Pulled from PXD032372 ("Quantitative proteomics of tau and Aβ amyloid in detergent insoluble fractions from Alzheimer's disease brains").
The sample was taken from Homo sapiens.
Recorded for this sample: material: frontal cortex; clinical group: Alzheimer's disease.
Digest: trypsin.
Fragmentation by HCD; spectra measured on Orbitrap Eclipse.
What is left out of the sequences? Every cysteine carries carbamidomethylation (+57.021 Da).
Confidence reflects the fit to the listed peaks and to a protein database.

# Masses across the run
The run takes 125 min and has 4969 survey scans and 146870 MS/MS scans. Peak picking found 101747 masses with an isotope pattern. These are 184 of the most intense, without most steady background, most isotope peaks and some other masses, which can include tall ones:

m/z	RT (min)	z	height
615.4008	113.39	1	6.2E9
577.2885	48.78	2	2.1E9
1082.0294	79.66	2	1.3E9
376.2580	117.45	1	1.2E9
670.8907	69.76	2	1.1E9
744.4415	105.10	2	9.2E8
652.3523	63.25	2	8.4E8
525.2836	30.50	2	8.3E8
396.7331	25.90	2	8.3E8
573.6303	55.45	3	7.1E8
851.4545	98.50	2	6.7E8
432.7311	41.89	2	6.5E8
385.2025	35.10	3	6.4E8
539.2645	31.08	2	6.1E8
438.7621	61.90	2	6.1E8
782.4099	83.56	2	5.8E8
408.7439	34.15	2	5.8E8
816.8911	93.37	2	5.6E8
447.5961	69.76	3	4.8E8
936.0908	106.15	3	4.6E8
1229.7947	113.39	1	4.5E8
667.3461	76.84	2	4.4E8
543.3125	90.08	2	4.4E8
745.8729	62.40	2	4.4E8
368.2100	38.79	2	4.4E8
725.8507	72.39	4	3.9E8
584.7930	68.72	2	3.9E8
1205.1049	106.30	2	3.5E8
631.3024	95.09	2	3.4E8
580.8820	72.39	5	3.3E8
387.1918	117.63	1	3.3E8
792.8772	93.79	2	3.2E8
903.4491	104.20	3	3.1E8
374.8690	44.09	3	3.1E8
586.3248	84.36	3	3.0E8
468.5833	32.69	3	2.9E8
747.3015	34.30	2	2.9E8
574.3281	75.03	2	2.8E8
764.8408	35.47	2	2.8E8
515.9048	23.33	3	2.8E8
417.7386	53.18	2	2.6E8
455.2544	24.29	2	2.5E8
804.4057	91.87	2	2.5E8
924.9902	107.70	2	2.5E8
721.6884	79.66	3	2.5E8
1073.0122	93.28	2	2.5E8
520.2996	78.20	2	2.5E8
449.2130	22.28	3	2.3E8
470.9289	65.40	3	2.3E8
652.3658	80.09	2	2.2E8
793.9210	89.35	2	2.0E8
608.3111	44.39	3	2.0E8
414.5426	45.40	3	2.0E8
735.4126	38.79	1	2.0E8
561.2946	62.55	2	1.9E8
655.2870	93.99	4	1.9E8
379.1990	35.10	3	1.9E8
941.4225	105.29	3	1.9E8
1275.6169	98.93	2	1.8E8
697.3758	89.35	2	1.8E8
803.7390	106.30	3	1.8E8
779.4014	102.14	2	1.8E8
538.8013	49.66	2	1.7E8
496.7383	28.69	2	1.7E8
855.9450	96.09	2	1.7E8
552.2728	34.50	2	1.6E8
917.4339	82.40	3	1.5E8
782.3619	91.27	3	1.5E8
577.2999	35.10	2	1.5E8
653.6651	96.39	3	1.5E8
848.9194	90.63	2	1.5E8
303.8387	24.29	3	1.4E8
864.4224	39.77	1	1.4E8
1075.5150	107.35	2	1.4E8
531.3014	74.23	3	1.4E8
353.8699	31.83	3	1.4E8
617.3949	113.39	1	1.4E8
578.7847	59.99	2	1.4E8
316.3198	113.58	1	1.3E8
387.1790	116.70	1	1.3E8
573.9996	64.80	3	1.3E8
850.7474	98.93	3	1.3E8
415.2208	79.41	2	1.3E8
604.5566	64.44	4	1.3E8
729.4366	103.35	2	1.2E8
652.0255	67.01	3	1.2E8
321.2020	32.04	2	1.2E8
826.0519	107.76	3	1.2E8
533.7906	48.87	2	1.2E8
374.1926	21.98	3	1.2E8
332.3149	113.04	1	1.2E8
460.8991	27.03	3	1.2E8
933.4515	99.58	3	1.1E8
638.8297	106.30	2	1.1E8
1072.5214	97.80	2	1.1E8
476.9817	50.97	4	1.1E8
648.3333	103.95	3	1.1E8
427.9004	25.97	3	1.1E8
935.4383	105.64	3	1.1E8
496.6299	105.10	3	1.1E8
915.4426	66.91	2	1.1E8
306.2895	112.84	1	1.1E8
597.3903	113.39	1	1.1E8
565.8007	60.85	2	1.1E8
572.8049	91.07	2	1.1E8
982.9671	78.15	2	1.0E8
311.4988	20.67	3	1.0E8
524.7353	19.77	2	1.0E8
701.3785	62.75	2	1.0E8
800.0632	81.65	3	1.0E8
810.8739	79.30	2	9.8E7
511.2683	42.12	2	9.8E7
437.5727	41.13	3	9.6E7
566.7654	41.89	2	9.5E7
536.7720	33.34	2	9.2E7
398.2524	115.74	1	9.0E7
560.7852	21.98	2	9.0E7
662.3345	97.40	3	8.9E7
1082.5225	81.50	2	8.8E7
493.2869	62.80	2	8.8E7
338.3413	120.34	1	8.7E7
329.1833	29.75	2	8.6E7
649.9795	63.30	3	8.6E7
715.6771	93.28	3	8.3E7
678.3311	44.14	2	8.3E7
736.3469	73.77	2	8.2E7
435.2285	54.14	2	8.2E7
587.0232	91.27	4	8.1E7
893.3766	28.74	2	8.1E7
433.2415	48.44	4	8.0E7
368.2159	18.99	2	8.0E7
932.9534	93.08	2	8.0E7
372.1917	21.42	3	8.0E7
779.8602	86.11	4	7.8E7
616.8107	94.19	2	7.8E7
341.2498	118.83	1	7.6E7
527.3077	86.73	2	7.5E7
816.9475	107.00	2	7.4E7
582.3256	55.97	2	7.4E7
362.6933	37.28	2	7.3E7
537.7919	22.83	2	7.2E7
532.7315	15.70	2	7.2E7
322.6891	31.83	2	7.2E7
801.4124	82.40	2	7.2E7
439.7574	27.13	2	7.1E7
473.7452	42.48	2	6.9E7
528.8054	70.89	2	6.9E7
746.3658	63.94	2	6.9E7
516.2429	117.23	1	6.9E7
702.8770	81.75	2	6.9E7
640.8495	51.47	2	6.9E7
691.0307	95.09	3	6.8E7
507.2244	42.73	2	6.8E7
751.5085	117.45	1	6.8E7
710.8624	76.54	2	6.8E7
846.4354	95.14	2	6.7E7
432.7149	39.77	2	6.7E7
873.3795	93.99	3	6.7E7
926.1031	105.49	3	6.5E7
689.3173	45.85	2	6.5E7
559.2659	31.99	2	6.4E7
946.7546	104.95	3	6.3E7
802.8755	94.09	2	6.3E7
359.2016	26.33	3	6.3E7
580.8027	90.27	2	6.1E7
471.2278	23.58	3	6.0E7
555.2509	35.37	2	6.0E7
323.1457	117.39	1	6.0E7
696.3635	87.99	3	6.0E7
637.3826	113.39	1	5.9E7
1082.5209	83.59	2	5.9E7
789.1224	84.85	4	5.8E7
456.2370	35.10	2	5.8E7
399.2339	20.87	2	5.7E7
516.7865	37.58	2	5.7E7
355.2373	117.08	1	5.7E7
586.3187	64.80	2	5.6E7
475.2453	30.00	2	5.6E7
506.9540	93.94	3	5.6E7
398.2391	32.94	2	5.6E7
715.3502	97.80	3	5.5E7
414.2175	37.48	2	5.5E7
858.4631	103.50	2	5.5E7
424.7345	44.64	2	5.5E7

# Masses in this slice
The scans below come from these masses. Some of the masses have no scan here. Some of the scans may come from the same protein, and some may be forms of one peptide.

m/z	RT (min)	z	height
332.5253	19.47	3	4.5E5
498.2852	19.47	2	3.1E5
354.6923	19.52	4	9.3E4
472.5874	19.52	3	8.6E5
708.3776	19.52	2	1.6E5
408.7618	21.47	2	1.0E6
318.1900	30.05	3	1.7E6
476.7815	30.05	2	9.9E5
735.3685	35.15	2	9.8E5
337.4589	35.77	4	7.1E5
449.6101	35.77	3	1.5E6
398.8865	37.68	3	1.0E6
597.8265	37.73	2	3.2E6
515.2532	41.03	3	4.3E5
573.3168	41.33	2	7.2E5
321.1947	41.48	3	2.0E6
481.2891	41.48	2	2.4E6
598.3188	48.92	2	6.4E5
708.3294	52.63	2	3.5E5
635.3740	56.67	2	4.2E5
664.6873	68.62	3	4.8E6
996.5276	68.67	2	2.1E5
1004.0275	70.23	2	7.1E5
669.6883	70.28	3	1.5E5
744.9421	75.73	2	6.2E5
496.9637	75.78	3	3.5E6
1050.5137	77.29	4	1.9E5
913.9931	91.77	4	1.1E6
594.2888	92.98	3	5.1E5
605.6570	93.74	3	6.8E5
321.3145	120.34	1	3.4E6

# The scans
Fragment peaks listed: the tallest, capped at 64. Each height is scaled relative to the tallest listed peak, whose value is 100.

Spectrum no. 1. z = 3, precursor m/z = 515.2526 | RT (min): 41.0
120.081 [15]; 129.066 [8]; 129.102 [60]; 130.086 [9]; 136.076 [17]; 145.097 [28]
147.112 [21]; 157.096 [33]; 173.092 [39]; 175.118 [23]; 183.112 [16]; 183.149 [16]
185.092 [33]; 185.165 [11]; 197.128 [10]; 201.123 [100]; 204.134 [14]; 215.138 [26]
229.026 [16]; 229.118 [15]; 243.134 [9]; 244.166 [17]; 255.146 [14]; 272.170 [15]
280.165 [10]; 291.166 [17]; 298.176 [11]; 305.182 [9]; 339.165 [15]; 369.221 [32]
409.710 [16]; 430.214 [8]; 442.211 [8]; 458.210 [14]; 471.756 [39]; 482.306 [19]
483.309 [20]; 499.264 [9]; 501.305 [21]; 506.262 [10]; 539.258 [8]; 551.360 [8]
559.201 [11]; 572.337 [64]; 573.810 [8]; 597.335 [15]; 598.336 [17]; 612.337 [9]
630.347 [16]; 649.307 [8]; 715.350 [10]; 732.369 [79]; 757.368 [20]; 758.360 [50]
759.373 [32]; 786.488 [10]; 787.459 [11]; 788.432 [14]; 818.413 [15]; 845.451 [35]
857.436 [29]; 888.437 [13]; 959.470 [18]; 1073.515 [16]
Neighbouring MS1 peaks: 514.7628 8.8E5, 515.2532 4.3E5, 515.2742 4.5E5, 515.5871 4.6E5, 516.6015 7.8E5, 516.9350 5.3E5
Peptide call: DLEINAEEEPEKK
Certainty: 99%
Fragment matches:
129.102 y1-H2O
130.086 y1-NH3
147.112 y1
201.123 a2
229.118 b2
501.305 y4
612.337 y5-H2O
630.347 y5
888.437 y7
959.470 y8
1073.515 y9
Probable co-eluting peptide: SPICPALSGK (2+, m/z 515.27): b2 185.092, y2 204.134, y3 291.166, b3 298.176, b4 458.210, y6 572.337, y7 732.369

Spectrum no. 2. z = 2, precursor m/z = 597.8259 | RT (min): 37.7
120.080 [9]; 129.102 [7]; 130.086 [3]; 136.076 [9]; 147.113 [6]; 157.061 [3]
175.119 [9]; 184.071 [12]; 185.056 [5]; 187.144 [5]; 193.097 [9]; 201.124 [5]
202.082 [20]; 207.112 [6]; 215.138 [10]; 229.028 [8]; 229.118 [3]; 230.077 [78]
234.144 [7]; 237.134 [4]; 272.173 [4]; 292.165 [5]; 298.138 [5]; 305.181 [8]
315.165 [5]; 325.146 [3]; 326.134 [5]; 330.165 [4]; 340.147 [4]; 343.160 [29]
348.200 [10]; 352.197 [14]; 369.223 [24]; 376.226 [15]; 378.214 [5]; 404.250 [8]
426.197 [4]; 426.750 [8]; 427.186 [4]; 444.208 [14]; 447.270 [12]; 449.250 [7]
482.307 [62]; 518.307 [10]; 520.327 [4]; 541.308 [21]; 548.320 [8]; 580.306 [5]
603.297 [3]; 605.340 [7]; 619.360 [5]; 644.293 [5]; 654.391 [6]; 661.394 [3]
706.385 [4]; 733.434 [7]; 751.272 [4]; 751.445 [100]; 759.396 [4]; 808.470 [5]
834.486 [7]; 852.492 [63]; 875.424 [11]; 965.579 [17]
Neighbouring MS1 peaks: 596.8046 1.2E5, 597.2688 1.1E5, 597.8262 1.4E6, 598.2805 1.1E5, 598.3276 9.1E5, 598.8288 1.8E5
Peptide call: NDITPLHVASK
Certainty: 99%
Fragment matches:
129.102 y1-H2O
130.086 y1-NH3
147.113 y1
187.144 IT-CO internal
201.124 DI-CO internal
202.082 a2
215.138 IT internal
229.118 DI internal
230.077 b2
234.144 y2
237.134 HV internal
305.181 y3
315.165 a3
325.146 b3-H2O
326.134 b3-NH3
330.165 DIT internal
343.160 b3
348.200 PLH internal
376.226 y7^2
404.250 y4
426.197 b4-H2O
426.750 y8^2
427.186 b4-NH3
444.208 b4
447.270 PLHV internal
449.250 TPLH internal
518.307 PLHVA internal
541.308 y5
605.340 PLHVAS internal
654.391 y6
733.434 y7-H2O
751.445 y7
834.486 y8-H2O
852.492 y8
965.579 y9

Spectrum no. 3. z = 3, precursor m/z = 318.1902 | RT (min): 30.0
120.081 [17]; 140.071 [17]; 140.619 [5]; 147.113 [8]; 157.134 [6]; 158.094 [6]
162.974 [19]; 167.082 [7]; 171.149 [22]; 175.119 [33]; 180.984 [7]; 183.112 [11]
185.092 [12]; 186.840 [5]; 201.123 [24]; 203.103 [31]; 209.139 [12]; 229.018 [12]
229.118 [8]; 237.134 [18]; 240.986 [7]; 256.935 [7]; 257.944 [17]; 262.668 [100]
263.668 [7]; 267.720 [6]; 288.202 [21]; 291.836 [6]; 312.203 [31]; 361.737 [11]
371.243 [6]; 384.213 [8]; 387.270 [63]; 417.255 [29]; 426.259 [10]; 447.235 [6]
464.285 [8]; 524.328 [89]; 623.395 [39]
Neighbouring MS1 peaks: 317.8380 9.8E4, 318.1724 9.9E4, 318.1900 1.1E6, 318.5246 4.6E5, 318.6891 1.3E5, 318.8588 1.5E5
Peptide call: TEVVHVIR
Certainty: 99%
Fragment matches:
158.094 y1-NH3
175.119 y1
201.123 EV-CO internal
203.103 a2
209.139 VH-CO internal
229.118 EV internal
237.134 VH internal
262.668 y4^2
288.202 y2
312.203 y5^2
361.737 y6^2
387.270 y3
417.255 y7-H2O^2
426.259 y7^2
524.328 y4
623.395 y5

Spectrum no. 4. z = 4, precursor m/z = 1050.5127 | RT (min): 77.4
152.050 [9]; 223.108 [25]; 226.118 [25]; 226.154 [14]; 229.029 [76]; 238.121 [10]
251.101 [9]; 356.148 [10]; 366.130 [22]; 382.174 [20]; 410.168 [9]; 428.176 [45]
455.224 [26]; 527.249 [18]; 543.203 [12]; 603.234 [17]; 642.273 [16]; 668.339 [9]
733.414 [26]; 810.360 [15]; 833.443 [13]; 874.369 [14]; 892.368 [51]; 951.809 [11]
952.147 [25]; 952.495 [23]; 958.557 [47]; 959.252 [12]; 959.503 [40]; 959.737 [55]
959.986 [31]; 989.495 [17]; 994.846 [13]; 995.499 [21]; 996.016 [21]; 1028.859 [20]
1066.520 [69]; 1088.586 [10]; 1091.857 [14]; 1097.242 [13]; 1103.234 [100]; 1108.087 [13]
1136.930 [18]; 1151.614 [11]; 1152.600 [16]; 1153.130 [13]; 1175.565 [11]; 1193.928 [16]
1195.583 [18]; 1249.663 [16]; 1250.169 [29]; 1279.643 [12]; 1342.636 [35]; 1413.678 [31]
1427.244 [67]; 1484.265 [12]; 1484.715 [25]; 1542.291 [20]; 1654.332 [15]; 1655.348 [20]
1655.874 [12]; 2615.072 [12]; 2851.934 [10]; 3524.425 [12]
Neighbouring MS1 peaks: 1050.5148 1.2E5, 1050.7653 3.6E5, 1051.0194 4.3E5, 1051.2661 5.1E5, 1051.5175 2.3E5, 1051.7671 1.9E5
Peptide call: SYDPSAGDVPQTQPEEPVSPKPSPTFMELEPKPTTSSIK
Certainty: 90%
Fragment matches:
223.108 a2
251.101 b2
366.130 b3
428.176 PSAGD internal
455.224 PQTQ internal
527.249 PSAGDV internal
603.234 b6-H2O
733.414 y7
833.443 y23^3
874.369 b9-H2O
892.368 b9
951.809 y26^3
952.147 y26^3+i
958.557 y9
995.499 y18^2
1103.234 y30^3
1108.087 y20^2
1151.614 y21^2
1249.663 y23^2
1250.169 y23^2+i
1427.244 y26^2
1654.332 y30^2

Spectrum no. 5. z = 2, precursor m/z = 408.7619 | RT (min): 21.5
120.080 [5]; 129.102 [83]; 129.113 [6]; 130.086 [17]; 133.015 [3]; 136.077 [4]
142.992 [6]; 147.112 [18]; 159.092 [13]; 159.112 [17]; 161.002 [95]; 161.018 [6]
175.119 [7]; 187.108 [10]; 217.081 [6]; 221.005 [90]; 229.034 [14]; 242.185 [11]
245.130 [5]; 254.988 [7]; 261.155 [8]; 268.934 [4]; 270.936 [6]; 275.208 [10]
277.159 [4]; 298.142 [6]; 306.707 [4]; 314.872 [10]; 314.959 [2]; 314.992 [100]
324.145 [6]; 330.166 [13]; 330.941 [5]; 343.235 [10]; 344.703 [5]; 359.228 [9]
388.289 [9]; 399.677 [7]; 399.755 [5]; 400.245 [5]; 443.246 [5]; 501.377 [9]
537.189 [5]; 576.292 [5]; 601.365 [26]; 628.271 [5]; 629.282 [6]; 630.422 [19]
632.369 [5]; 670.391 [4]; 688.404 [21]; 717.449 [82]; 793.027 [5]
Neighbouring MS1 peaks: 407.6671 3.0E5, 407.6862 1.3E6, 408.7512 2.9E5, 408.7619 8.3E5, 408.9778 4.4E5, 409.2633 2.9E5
Peptide call: VSEILKK
Certainty: 99%
Fragment matches:
129.102 y1-H2O
130.086 y1-NH3
147.112 y1
159.112 a2
187.108 b2
275.208 y2
298.142 b3-H2O
306.707 y5-H2O^2
330.166 SEI internal
359.228 y6^2
388.289 y3
399.755 parent-H2O^2
400.245 parent-NH3^2
443.246 SEIL internal
501.377 y4
630.422 y5
717.449 y6

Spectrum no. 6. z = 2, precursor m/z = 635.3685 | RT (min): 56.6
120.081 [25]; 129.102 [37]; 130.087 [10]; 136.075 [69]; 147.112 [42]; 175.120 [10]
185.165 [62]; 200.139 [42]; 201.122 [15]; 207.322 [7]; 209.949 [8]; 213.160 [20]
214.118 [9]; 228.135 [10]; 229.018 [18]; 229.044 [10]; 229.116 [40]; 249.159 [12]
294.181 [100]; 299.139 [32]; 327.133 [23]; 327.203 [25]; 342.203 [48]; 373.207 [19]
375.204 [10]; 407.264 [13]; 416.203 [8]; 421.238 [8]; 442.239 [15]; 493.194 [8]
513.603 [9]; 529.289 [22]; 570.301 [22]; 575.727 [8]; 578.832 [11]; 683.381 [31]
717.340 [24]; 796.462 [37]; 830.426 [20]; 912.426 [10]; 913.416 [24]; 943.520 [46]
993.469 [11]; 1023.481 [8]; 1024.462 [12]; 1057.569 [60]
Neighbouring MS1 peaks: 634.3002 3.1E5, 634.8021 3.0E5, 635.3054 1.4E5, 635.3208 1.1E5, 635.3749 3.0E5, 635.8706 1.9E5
Peptide call: IVNFLLQHSAK
Certainty: 99%
Fragment matches:
120.081 imm. F
129.102 y1-H2O
130.087 y1-NH3
147.112 y1
185.165 a2
200.139 y2-H2O
201.122 y2-NH3
213.160 b2
327.203 b3
375.204 NFL internal
442.239 y4
529.289 y9^2
570.301 y5
578.832 y10^2
683.381 y6
796.462 y7
943.520 y8
1057.569 y9

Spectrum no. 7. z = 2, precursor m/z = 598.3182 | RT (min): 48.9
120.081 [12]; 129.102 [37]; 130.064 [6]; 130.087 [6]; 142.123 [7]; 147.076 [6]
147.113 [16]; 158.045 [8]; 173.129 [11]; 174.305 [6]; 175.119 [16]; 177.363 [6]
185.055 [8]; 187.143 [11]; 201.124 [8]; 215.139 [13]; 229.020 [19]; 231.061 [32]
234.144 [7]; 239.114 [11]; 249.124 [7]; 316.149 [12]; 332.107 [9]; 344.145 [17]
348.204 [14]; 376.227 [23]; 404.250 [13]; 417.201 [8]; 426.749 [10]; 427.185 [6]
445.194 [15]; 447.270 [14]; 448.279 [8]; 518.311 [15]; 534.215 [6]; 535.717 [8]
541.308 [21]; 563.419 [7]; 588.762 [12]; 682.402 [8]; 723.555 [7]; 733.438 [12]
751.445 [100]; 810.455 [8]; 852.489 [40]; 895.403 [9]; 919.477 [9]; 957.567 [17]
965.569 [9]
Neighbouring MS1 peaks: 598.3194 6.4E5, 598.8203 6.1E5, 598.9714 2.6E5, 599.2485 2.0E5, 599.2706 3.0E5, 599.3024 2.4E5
Against scan 2, the neutral mass is about 0.98 Da heavier. Shared peaks include that scan's y2, y4, y5, y7, y7^2, y8, y8^2 and y9. Shifted by that mass: that scan's b2 to 231.061, b3 to 344.145, b4 to 445.194.
Peptide call: N[+0.9840]DITPLHVASK
Certainty: 98%
Fragment matches:
129.102 y1-H2O
130.087 y1-NH3
147.113 y1
187.143 IT-CO internal
215.139 IT internal
231.061 b2
234.144 y2
316.149 a3
344.145 b3
348.204 PLH internal
376.227 y7^2
404.250 y4
417.201 a4
426.749 y8^2
427.185 b4-H2O
445.194 b4
447.270 PLHV internal
518.311 PLHVA internal
541.308 y5
733.438 y7-H2O
751.445 y7
852.489 y8
965.569 y9

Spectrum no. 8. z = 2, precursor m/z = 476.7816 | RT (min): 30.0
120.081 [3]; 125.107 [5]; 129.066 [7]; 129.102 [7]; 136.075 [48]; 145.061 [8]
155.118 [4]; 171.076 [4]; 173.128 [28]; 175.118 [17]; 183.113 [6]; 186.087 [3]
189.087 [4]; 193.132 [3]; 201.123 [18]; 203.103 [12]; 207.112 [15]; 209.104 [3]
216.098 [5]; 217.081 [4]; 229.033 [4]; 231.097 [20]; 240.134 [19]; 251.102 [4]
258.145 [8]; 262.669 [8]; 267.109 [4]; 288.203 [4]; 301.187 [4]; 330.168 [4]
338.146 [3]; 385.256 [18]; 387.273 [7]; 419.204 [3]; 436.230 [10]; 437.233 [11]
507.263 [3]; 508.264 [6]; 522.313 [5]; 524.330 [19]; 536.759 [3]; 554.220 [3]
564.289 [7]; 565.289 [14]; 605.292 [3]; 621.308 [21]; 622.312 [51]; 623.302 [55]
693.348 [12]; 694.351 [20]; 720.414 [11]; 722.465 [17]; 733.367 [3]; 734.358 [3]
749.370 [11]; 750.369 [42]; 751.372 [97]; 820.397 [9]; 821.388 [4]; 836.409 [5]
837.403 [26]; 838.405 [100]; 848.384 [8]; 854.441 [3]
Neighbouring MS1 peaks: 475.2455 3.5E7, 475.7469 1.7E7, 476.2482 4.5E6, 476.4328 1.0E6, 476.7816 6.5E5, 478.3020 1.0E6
The same neutral mass as scan 3, in a different charge state and at about the same time. Recurring here: scan 3's y1, y2, y3, y4 and y4^2.
Peptide call: TEVVHVIR
Certainty: 90%
Fragment matches:
175.118 y1
203.103 a2
231.097 b2
262.669 y4^2
288.203 y2
330.168 b3
387.273 y3
524.330 y4
722.465 y6
Probable co-eluting peptide: LSGAGGAGGFR (2+, m/z 475.25): b2 201.123, b3 258.145, y4 436.230, y6 564.289, y7 621.308, y9 749.370

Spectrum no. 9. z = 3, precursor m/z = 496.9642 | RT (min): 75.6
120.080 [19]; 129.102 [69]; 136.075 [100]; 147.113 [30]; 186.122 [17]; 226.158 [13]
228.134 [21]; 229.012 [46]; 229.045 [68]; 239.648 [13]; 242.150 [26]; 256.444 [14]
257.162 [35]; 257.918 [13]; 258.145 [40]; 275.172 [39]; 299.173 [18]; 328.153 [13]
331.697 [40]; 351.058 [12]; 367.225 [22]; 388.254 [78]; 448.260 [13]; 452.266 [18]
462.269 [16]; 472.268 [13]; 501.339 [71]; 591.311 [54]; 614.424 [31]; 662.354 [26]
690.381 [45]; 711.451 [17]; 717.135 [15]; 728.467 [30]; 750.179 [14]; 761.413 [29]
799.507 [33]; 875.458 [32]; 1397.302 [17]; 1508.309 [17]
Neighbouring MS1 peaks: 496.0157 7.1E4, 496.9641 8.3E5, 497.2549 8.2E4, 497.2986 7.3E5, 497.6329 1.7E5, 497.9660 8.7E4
Peptide call: YGKLEVANLLLQK
Certainty: 99%
Fragment matches:
129.102 y1-H2O
136.075 imm. Y
147.113 y1
186.122 y3-NH3^2
228.134 NL internal
242.150 LQ internal
257.162 y2-H2O
258.145 y2-NH3
275.172 y2
299.173 ANL internal
388.254 y3
462.269 b4
501.339 y4
591.311 b5
614.424 y5
690.381 b6
728.467 y6
761.413 b7
799.507 y7
875.458 b8

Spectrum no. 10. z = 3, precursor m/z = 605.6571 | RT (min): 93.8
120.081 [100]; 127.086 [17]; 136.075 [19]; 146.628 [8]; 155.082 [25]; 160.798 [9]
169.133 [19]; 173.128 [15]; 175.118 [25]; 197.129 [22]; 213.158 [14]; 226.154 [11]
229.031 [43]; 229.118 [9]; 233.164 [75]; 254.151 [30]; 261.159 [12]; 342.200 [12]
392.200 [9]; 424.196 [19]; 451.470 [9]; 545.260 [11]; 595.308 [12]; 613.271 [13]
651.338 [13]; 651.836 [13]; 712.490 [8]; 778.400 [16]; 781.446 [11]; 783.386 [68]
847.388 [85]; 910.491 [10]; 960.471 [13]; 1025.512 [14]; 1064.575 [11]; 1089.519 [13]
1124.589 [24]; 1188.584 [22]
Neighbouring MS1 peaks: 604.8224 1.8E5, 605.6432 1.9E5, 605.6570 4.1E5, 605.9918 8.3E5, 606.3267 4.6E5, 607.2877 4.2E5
Peptide call: FLGPVIVEIPHFGSM[+15.9949]R
Certainty: 98%
Fragment matches:
120.081 imm. F
127.086 GP-CO internal
155.082 GP internal
169.133 PV-CO internal
175.118 y1
197.129 PV internal
213.158 VI internal
229.118 VE internal
233.164 a2
254.151 GPV internal
261.159 b2
342.200 IVE internal
392.200 y7-CH4SO^2
424.196 y7^2
545.260 y9^2
613.271 y5
651.338 y11^2
651.836 y11^2+i
783.386 y7-CH4SO
847.388 y7
960.471 y8
1025.512 y9-CH4SO
1089.519 y9
1124.589 y10-CH4SO
1188.584 y10

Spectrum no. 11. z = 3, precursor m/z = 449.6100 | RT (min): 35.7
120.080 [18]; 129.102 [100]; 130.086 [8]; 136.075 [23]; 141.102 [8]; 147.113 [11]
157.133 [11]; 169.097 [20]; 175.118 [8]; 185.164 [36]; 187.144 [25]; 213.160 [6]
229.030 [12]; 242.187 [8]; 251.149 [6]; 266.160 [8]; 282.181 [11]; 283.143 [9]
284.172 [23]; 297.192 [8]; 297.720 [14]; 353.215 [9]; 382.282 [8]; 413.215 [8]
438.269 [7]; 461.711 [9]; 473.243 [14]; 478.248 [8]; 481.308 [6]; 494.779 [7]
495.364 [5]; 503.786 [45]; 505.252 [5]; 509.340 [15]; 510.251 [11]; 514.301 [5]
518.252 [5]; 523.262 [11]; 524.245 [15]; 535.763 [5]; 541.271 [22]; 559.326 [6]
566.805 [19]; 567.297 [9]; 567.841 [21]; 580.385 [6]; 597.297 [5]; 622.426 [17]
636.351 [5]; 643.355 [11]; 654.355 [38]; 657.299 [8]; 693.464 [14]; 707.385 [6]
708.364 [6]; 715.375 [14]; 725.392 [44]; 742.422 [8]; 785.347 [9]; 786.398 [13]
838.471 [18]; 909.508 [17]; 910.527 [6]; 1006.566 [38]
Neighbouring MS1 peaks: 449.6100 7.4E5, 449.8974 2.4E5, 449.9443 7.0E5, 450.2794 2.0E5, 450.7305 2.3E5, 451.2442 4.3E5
Peptide call: VLKPAIALQEHK
Certainty: 99%
Fragment matches:
129.102 y1-H2O
130.086 y1-NH3
141.102 PA-CO internal
147.113 y1
169.097 PA internal
185.164 a2
213.160 b2
242.187 LK internal
266.160 y2-H2O
282.181 PAI internal
284.172 y2
297.192 KPA internal
353.215 PAIA internal
413.215 y3
494.779 y9-H2O^2
503.786 y9^2
509.340 b5
523.262 y4-H2O
524.245 y4-NH3
541.271 y4
559.326 y10-NH3^2
622.426 b6
636.351 y5-H2O
654.355 y5
693.464 b7
707.385 y6-H2O
708.364 y6-NH3
725.392 y6
838.471 y7
909.508 y8
1006.566 y9

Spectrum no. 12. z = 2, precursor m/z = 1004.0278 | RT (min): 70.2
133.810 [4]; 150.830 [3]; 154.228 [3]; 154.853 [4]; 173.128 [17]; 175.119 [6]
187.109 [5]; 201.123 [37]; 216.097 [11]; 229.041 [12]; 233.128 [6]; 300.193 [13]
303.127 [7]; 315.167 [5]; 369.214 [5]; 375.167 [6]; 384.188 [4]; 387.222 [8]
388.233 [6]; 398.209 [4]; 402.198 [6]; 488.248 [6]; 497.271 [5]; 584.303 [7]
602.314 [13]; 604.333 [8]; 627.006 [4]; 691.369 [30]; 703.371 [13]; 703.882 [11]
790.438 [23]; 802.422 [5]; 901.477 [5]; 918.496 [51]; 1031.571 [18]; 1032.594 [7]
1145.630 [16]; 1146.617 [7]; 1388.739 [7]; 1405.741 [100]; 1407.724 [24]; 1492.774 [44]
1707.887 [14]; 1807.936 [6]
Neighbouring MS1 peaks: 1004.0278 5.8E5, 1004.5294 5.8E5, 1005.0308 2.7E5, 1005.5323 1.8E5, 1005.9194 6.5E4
Peptide call: TVVSQSPYNIQVSSGTLAR
Certainty: 99%
Fragment matches:
173.128 a2
175.119 y1
187.109 VS internal
201.123 b2
216.097 SQ internal
300.193 b3
303.127 SQS internal
315.167 VSQ internal
369.214 b4-H2O
375.167 PYN internal
387.222 b4
402.198 VSQS internal
488.248 PYNI internal
497.271 b5-H2O
584.303 b6-H2O
602.314 b6
604.333 y6
691.369 y7
703.371 y13^2
790.438 y8
901.477 y9-NH3
918.496 y9
1031.571 y10
1145.630 y11
1405.741 y13
1492.774 y14

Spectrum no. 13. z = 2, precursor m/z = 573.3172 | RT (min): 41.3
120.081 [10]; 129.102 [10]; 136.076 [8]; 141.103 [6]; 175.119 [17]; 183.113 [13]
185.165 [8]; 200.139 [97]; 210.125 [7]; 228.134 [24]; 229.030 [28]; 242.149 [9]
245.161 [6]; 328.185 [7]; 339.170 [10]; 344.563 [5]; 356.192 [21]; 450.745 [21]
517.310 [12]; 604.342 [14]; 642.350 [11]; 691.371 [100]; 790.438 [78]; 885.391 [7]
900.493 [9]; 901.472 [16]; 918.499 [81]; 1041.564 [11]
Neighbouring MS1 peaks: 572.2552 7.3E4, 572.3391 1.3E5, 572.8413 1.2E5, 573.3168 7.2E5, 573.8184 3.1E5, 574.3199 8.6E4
Compared with scan 12, the neutral mass is about 861.42 Da lighter. Shared peaks include scan 12's y1, y6, y7, y8 and y9.
Peptide call: NIQVSSGTLAR
Certainty: 99%
Fragment matches:
175.119 y1
200.139 a2
210.125 b2-H2O
228.134 b2
242.149 IQ internal
339.170 b3-NH3
356.192 b3
450.745 y9-H2O^2
517.310 y5
604.342 y6
691.371 y7
790.438 y8
901.472 y9-NH3
918.499 y9

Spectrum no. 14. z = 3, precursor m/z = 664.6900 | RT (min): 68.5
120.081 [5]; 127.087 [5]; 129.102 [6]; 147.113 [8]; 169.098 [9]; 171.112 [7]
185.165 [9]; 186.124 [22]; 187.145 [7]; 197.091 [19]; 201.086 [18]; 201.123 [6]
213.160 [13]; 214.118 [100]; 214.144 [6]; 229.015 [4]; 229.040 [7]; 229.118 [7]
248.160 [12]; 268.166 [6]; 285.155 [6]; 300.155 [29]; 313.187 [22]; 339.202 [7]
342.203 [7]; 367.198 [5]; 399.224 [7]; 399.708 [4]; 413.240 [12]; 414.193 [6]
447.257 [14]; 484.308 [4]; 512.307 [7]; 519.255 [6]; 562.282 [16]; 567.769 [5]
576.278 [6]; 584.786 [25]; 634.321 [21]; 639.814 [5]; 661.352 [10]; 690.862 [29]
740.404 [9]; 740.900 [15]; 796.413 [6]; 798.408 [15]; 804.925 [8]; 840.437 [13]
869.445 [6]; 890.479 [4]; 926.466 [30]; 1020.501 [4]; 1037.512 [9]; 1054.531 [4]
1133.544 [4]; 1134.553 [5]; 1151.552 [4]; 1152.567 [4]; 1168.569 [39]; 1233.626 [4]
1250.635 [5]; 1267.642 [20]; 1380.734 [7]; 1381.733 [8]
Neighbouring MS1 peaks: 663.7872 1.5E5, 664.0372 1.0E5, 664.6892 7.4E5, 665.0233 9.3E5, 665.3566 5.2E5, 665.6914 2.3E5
Peptide call: VNVAEVLVNQGAHVDAQTK
Certainty: 99%
Fragment matches:
129.102 y1-H2O
147.113 y1
171.112 VA internal
185.165 VL-CO internal
186.124 a2
197.091 b2-NH3
201.086 AE internal
201.123 EV-CO internal
213.160 VL internal
214.118 b2
229.118 EV internal
248.160 y2
285.155 NVA internal
300.155 VAE internal
313.187 b3
342.203 EVL internal
367.198 b4-NH3
399.224 VAEV internal
399.708 y7^2
413.240 AEVL internal
447.257 y4
519.255 y10-NH3^2
562.282 y5
576.278 y11-NH3^2
584.786 y11^2
634.321 y12^2
661.352 y6
690.862 y13^2
740.404 y14^2
740.900 y14^2+i
796.413 y15-NH3^2
798.408 y7
804.925 y15^2
840.437 y16^2
869.445 y8
926.466 y9
1037.512 y10-NH3
1054.531 y10
1151.552 y11-NH3
1168.569 y11
1267.642 y12
1380.734 y13
1381.733 y13+i

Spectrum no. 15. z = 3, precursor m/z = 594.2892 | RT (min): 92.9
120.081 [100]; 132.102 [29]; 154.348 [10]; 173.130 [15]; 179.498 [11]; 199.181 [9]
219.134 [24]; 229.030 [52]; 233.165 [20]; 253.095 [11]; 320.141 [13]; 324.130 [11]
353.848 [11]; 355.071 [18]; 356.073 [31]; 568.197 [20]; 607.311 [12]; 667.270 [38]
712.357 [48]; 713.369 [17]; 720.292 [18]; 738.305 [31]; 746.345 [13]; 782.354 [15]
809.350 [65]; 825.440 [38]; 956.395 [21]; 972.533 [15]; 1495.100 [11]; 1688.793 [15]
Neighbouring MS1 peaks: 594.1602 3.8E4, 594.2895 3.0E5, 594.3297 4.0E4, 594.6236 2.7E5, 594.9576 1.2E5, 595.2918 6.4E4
Peptide call: EGHEDVAAFLLDHGASL
Certainty: 99%
Fragment matches:
120.081 imm. F
132.102 y1
219.134 y2
253.095 DH internal
324.130 b3
568.197 b5
667.270 b6
712.357 y7
720.292 b7-H2O
738.305 b7
746.345 b14^2
809.350 b8
825.440 y8
956.395 b9
972.533 y9

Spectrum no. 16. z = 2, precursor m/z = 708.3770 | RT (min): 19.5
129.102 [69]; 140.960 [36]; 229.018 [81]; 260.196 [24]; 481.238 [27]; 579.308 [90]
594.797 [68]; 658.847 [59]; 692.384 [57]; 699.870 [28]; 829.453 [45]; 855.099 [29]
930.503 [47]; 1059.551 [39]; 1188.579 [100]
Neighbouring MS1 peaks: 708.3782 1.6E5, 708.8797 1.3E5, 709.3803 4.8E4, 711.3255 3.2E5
Peptide call: VKEETHITTTTR
Certainty: 99%
Fragment matches:
481.238 ETHI internal
579.308 y5
594.797 y10^2
658.847 y11^2
692.384 y6
699.870 parent-NH3^2
829.453 y7
930.503 y8
1059.551 y9
1188.579 y10

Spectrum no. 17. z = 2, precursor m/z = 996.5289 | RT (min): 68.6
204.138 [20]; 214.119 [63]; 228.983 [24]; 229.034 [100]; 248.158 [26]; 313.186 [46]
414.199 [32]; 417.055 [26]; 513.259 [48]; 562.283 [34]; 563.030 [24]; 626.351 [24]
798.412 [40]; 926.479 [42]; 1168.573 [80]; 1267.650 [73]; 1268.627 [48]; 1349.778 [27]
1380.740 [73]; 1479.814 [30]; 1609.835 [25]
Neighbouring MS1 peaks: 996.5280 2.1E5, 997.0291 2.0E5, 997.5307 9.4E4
The same neutral mass as scan 14, at another charge and at about the same time. The peaks in common include scan 14's b3, y2, y5, y7, y9, y11, y12 and y13.
Peptide call: VNVAEVLVNQGAHVDAQTK
Certainty: 99%
Fragment matches:
214.119 b2
248.158 y2
313.186 b3
414.199 NVAE internal
513.259 b5
562.283 y5
798.412 y7
926.479 y9
1168.573 y11
1267.650 y12
1380.740 y13
1479.814 y14

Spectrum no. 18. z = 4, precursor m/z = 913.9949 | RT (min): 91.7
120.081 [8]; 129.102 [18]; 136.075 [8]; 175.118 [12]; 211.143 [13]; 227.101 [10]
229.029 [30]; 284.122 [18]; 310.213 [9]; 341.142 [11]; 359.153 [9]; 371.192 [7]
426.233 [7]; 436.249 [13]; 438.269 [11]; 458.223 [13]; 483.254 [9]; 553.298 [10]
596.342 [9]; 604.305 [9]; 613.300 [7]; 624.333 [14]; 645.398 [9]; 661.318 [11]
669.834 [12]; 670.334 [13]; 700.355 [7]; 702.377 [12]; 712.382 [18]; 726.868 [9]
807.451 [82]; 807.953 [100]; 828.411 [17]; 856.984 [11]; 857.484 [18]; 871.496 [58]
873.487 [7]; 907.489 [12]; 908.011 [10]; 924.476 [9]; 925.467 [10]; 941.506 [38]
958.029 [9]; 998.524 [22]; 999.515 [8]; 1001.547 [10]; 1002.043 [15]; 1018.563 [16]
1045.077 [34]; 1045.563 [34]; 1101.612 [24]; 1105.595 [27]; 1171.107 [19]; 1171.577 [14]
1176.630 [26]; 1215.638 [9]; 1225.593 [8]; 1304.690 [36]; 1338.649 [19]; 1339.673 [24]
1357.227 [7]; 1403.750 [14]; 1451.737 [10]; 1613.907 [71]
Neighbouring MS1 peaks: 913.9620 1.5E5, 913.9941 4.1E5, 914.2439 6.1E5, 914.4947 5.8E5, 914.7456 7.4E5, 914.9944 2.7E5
Peptide call: IKQESNQIGPEGGILSSTTVPLVQASFPEGALTKR
Certainty: 99%
Fragment matches:
120.081 imm. F
175.118 y1
211.143 PL internal
227.101 PE internal
284.122 GPE internal
310.213 VPL internal
341.142 GPEG internal
371.192 EGAL internal
436.249 y8^2
438.269 PLVQ internal
553.298 y10^2
604.305 b11-NH3^2
645.398 y6
661.318 b13-NH3^2
669.834 b13^2
670.334 b13^2+i
700.355 b6
702.377 y13^2
807.451 y15^2
807.953 y15^2+i
828.411 b7
856.984 y16^2
857.484 y16^2+i
871.496 y8
924.476 b8-NH3
941.506 b8
958.029 y18^2
998.524 b9
1001.547 y19^2
1002.043 y19^2+i
1018.563 y9
1045.077 y20^2
1101.612 y21^2
1105.595 y10
1176.630 y11
1304.690 y12
1338.649 b13
1403.750 y13
1451.737 b14
1613.907 y15

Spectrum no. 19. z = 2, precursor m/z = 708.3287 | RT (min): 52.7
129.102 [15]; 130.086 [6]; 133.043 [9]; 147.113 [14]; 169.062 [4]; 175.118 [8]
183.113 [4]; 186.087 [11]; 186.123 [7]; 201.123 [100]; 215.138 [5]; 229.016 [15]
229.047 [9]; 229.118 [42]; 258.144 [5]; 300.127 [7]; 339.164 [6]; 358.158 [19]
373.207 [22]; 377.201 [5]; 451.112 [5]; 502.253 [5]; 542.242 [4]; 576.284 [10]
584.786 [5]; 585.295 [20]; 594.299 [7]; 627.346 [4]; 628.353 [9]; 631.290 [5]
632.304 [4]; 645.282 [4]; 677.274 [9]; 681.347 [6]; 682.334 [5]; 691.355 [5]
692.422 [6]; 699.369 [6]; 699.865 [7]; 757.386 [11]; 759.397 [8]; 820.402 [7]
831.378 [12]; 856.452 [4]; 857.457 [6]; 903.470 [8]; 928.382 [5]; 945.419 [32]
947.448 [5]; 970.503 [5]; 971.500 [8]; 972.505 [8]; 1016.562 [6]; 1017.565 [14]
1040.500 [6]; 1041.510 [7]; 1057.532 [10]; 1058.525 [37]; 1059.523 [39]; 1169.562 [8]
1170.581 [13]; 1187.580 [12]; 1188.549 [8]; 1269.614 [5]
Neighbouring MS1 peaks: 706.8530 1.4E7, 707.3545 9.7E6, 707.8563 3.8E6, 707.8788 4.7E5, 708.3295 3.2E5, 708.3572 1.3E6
Relative to scan 1, the neutral mass is about 128.09 Da lighter. Recurring here: scan 1's b2 and y1. Shifted by that mass: that scan's y4 to 373.207 (y3 here), y5 to 502.253 (y4 here), y8 to 831.378 (y7 here), y9 to 945.419 (y8 here).
Peptide call: DLEINAEEEPEK
Certainty: 99%
Fragment matches:
129.102 y1-H2O
130.086 y1-NH3
147.113 y1
186.087 NA internal
201.123 a2
229.118 b2
258.144 y2-H2O
358.158 b3
373.207 y3
502.253 y4
585.295 b5
631.290 y5
831.378 y7
928.382 y8-NH3
945.419 y8
1040.500 y9-H2O
1041.510 y9-H2O+i

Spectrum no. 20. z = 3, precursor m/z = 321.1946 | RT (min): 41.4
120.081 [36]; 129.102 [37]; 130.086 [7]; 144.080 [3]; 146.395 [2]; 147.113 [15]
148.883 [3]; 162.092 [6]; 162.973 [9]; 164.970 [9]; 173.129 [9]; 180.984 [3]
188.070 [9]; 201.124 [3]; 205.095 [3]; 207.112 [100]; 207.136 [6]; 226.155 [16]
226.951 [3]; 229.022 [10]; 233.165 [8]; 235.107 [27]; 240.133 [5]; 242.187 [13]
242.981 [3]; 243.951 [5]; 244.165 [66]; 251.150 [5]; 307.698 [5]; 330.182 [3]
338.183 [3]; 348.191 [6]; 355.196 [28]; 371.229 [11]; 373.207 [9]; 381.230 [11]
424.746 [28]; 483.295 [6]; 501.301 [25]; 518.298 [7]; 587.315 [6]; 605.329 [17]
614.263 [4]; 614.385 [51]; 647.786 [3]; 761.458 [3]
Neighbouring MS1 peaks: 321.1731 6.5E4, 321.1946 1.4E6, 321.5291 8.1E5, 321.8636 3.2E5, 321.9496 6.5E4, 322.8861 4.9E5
Peptide call: LSFLKEPK
Certainty: 99%
Fragment matches:
120.081 imm. F
129.102 y1-H2O
130.086 y1-NH3
147.113 y1
173.129 a2
201.124 b2
207.112 SF-CO internal
226.155 y2-H2O
235.107 SF internal
242.187 LK internal
244.165 y2
307.698 y5^2
330.182 b3-H2O
348.191 b3
355.196 y3-H2O
371.229 LKE internal
373.207 y3
381.230 y6^2
424.746 y7^2
483.295 y4-H2O
501.301 y4
518.298 FLKE internal
614.385 y5
761.458 y6

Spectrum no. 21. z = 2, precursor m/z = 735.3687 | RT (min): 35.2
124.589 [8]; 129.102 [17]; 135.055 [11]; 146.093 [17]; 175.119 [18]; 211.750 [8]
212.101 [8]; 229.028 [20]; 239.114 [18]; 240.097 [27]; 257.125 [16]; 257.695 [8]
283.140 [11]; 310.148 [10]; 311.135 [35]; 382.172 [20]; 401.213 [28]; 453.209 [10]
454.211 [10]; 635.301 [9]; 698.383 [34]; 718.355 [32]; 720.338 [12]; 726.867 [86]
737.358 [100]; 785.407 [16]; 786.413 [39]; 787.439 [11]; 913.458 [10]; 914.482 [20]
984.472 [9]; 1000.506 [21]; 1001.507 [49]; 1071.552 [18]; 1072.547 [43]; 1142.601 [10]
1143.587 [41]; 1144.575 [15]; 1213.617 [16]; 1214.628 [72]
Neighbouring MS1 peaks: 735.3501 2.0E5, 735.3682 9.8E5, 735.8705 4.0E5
Peptide call: QQAAASQSPSLPER
Certainty: 99%
Fragment matches:
175.119 y1
239.114 b2-H2O
240.097 b2-NH3
257.125 b2
310.148 b3-H2O
311.135 b3-NH3
382.172 b4-NH3
401.213 y3
453.209 b5-NH3
698.383 y6
726.867 parent-NH3^2
785.407 y7
913.458 y8
1000.506 y9
1071.552 y10
1142.601 y11
1213.617 y12

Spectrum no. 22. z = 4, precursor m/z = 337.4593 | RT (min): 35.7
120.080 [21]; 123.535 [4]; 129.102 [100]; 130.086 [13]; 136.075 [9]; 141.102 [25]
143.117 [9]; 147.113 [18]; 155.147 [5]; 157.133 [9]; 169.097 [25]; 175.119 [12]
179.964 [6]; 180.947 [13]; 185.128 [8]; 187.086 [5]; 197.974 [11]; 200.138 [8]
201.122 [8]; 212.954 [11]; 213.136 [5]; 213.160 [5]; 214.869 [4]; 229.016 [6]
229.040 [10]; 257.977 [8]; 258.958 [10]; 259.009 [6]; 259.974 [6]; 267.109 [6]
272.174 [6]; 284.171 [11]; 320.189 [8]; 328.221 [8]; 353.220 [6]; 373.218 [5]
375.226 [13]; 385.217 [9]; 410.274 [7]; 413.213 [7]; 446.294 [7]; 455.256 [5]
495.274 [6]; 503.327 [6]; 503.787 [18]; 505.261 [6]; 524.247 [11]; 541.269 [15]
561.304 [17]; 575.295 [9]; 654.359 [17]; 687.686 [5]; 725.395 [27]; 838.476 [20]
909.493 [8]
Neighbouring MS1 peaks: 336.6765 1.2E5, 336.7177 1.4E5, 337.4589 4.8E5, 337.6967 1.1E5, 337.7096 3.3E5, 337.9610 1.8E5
The same neutral mass as scan 11, in a different charge state and at about the same time. Recurring here: that scan's y1, y2, y3, y4, y5, y6, y7 and y9^2.
Peptide call: VLKPAIALQEHK
Certainty: 99%
Fragment matches:
129.102 y1-H2O
130.086 y1-NH3
147.113 y1
213.160 b2
284.171 y2
353.220 PAIA internal
410.274 LKPA internal
413.213 y3
455.256 y8^2
495.274 y9-NH3^2
503.787 y9^2
524.247 y4-NH3
541.269 y4
654.359 y5
725.395 y6
838.476 y7

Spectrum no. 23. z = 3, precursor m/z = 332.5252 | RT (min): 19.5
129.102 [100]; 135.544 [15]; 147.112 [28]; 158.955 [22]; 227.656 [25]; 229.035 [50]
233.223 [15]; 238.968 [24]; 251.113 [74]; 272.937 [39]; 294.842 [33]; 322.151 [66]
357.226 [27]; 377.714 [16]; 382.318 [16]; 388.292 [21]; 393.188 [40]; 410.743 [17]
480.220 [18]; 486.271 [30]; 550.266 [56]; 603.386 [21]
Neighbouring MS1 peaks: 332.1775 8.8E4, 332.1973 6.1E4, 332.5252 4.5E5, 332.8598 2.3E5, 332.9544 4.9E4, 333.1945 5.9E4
Peptide call: [+42.0106]-AHAASQLKK
Certainty: 99%
Fragment matches:
129.102 y1-H2O
147.112 y1
251.113 b2
294.842 y8^3
322.151 b3
388.292 y3
393.188 b4
480.220 b5
603.386 y5

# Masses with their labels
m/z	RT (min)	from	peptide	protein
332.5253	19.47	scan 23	[+42.0106]-AHAASQLKK	ANK3
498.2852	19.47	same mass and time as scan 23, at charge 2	[+42.0106]-AHAASQLKK	ANK3
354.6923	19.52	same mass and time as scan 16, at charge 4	VKEETHITTTTR	ANK3
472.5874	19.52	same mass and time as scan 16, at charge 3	VKEETHITTTTR	ANK3
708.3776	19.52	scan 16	VKEETHITTTTR	ANK3
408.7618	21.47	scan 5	VSEILKK	ANK3
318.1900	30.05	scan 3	TEVVHVIR	ANK3
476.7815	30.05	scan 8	TEVVHVIR	ANK3
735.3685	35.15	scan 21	QQAAASQSPSLPER	ANK3
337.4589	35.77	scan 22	VLKPAIALQEHK	ANK3
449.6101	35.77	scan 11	VLKPAIALQEHK	ANK3
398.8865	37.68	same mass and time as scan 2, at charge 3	NDITPLHVASK	ANK3
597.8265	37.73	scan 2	NDITPLHVASK	ANK3
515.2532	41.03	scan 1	DLEINAEEEPEKK	ANK3
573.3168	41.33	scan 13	NIQVSSGTLAR	ANK3
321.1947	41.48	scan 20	LSFLKEPK	ANK3
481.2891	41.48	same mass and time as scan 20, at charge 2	LSFLKEPK	ANK3
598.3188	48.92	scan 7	N[+0.9840]DITPLHVASK	ANK3
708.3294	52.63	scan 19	DLEINAEEEPEK	ANK3
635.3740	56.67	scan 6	IVNFLLQHSAK	ANK3
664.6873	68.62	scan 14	VNVAEVLVNQGAHVDAQTK	ANK3
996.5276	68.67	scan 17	VNVAEVLVNQGAHVDAQTK	ANK3
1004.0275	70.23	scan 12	TVVSQSPYNIQVSSGTLAR	ANK3
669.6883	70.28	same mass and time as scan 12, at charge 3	TVVSQSPYNIQVSSGTLAR	ANK3
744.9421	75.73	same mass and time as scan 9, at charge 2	YGKLEVANLLLQK	ANK3
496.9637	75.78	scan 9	YGKLEVANLLLQK	ANK3
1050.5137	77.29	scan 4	SYDPSAGDVPQTQPEEPVSPKPSPTFMELEPKPTTSSIK	ANK3
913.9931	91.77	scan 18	IKQESNQIGPEGGILSSTTVPLVQASFPEGALTKR	ANK3
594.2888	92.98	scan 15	EGHEDVAAFLLDHGASL	ANK3
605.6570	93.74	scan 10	FLGPVIVEIPHFGSM[+15.9949]R	ANK3
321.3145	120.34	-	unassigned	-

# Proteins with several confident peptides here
- Scans 1, 2, 3, 4, 5, 6, 7, 8, 9, 10, 11, 12, 13, 14, 15, 16, 17, 18, 19, 20, 21, 22 and 23: 19 peptides of Ankyrin-3 (ANK3, Q12955). These scans cover residues 2-10, 13-25, 267-277, 542-558, 575-587, 710-728, 745-755, 1056-1071, 1140-1174, 1412-1419, 1583-1601, 1958-1964, 2002-2015, 2067-2078, 2167-2213 and 2240-2251 of its 4377 residues.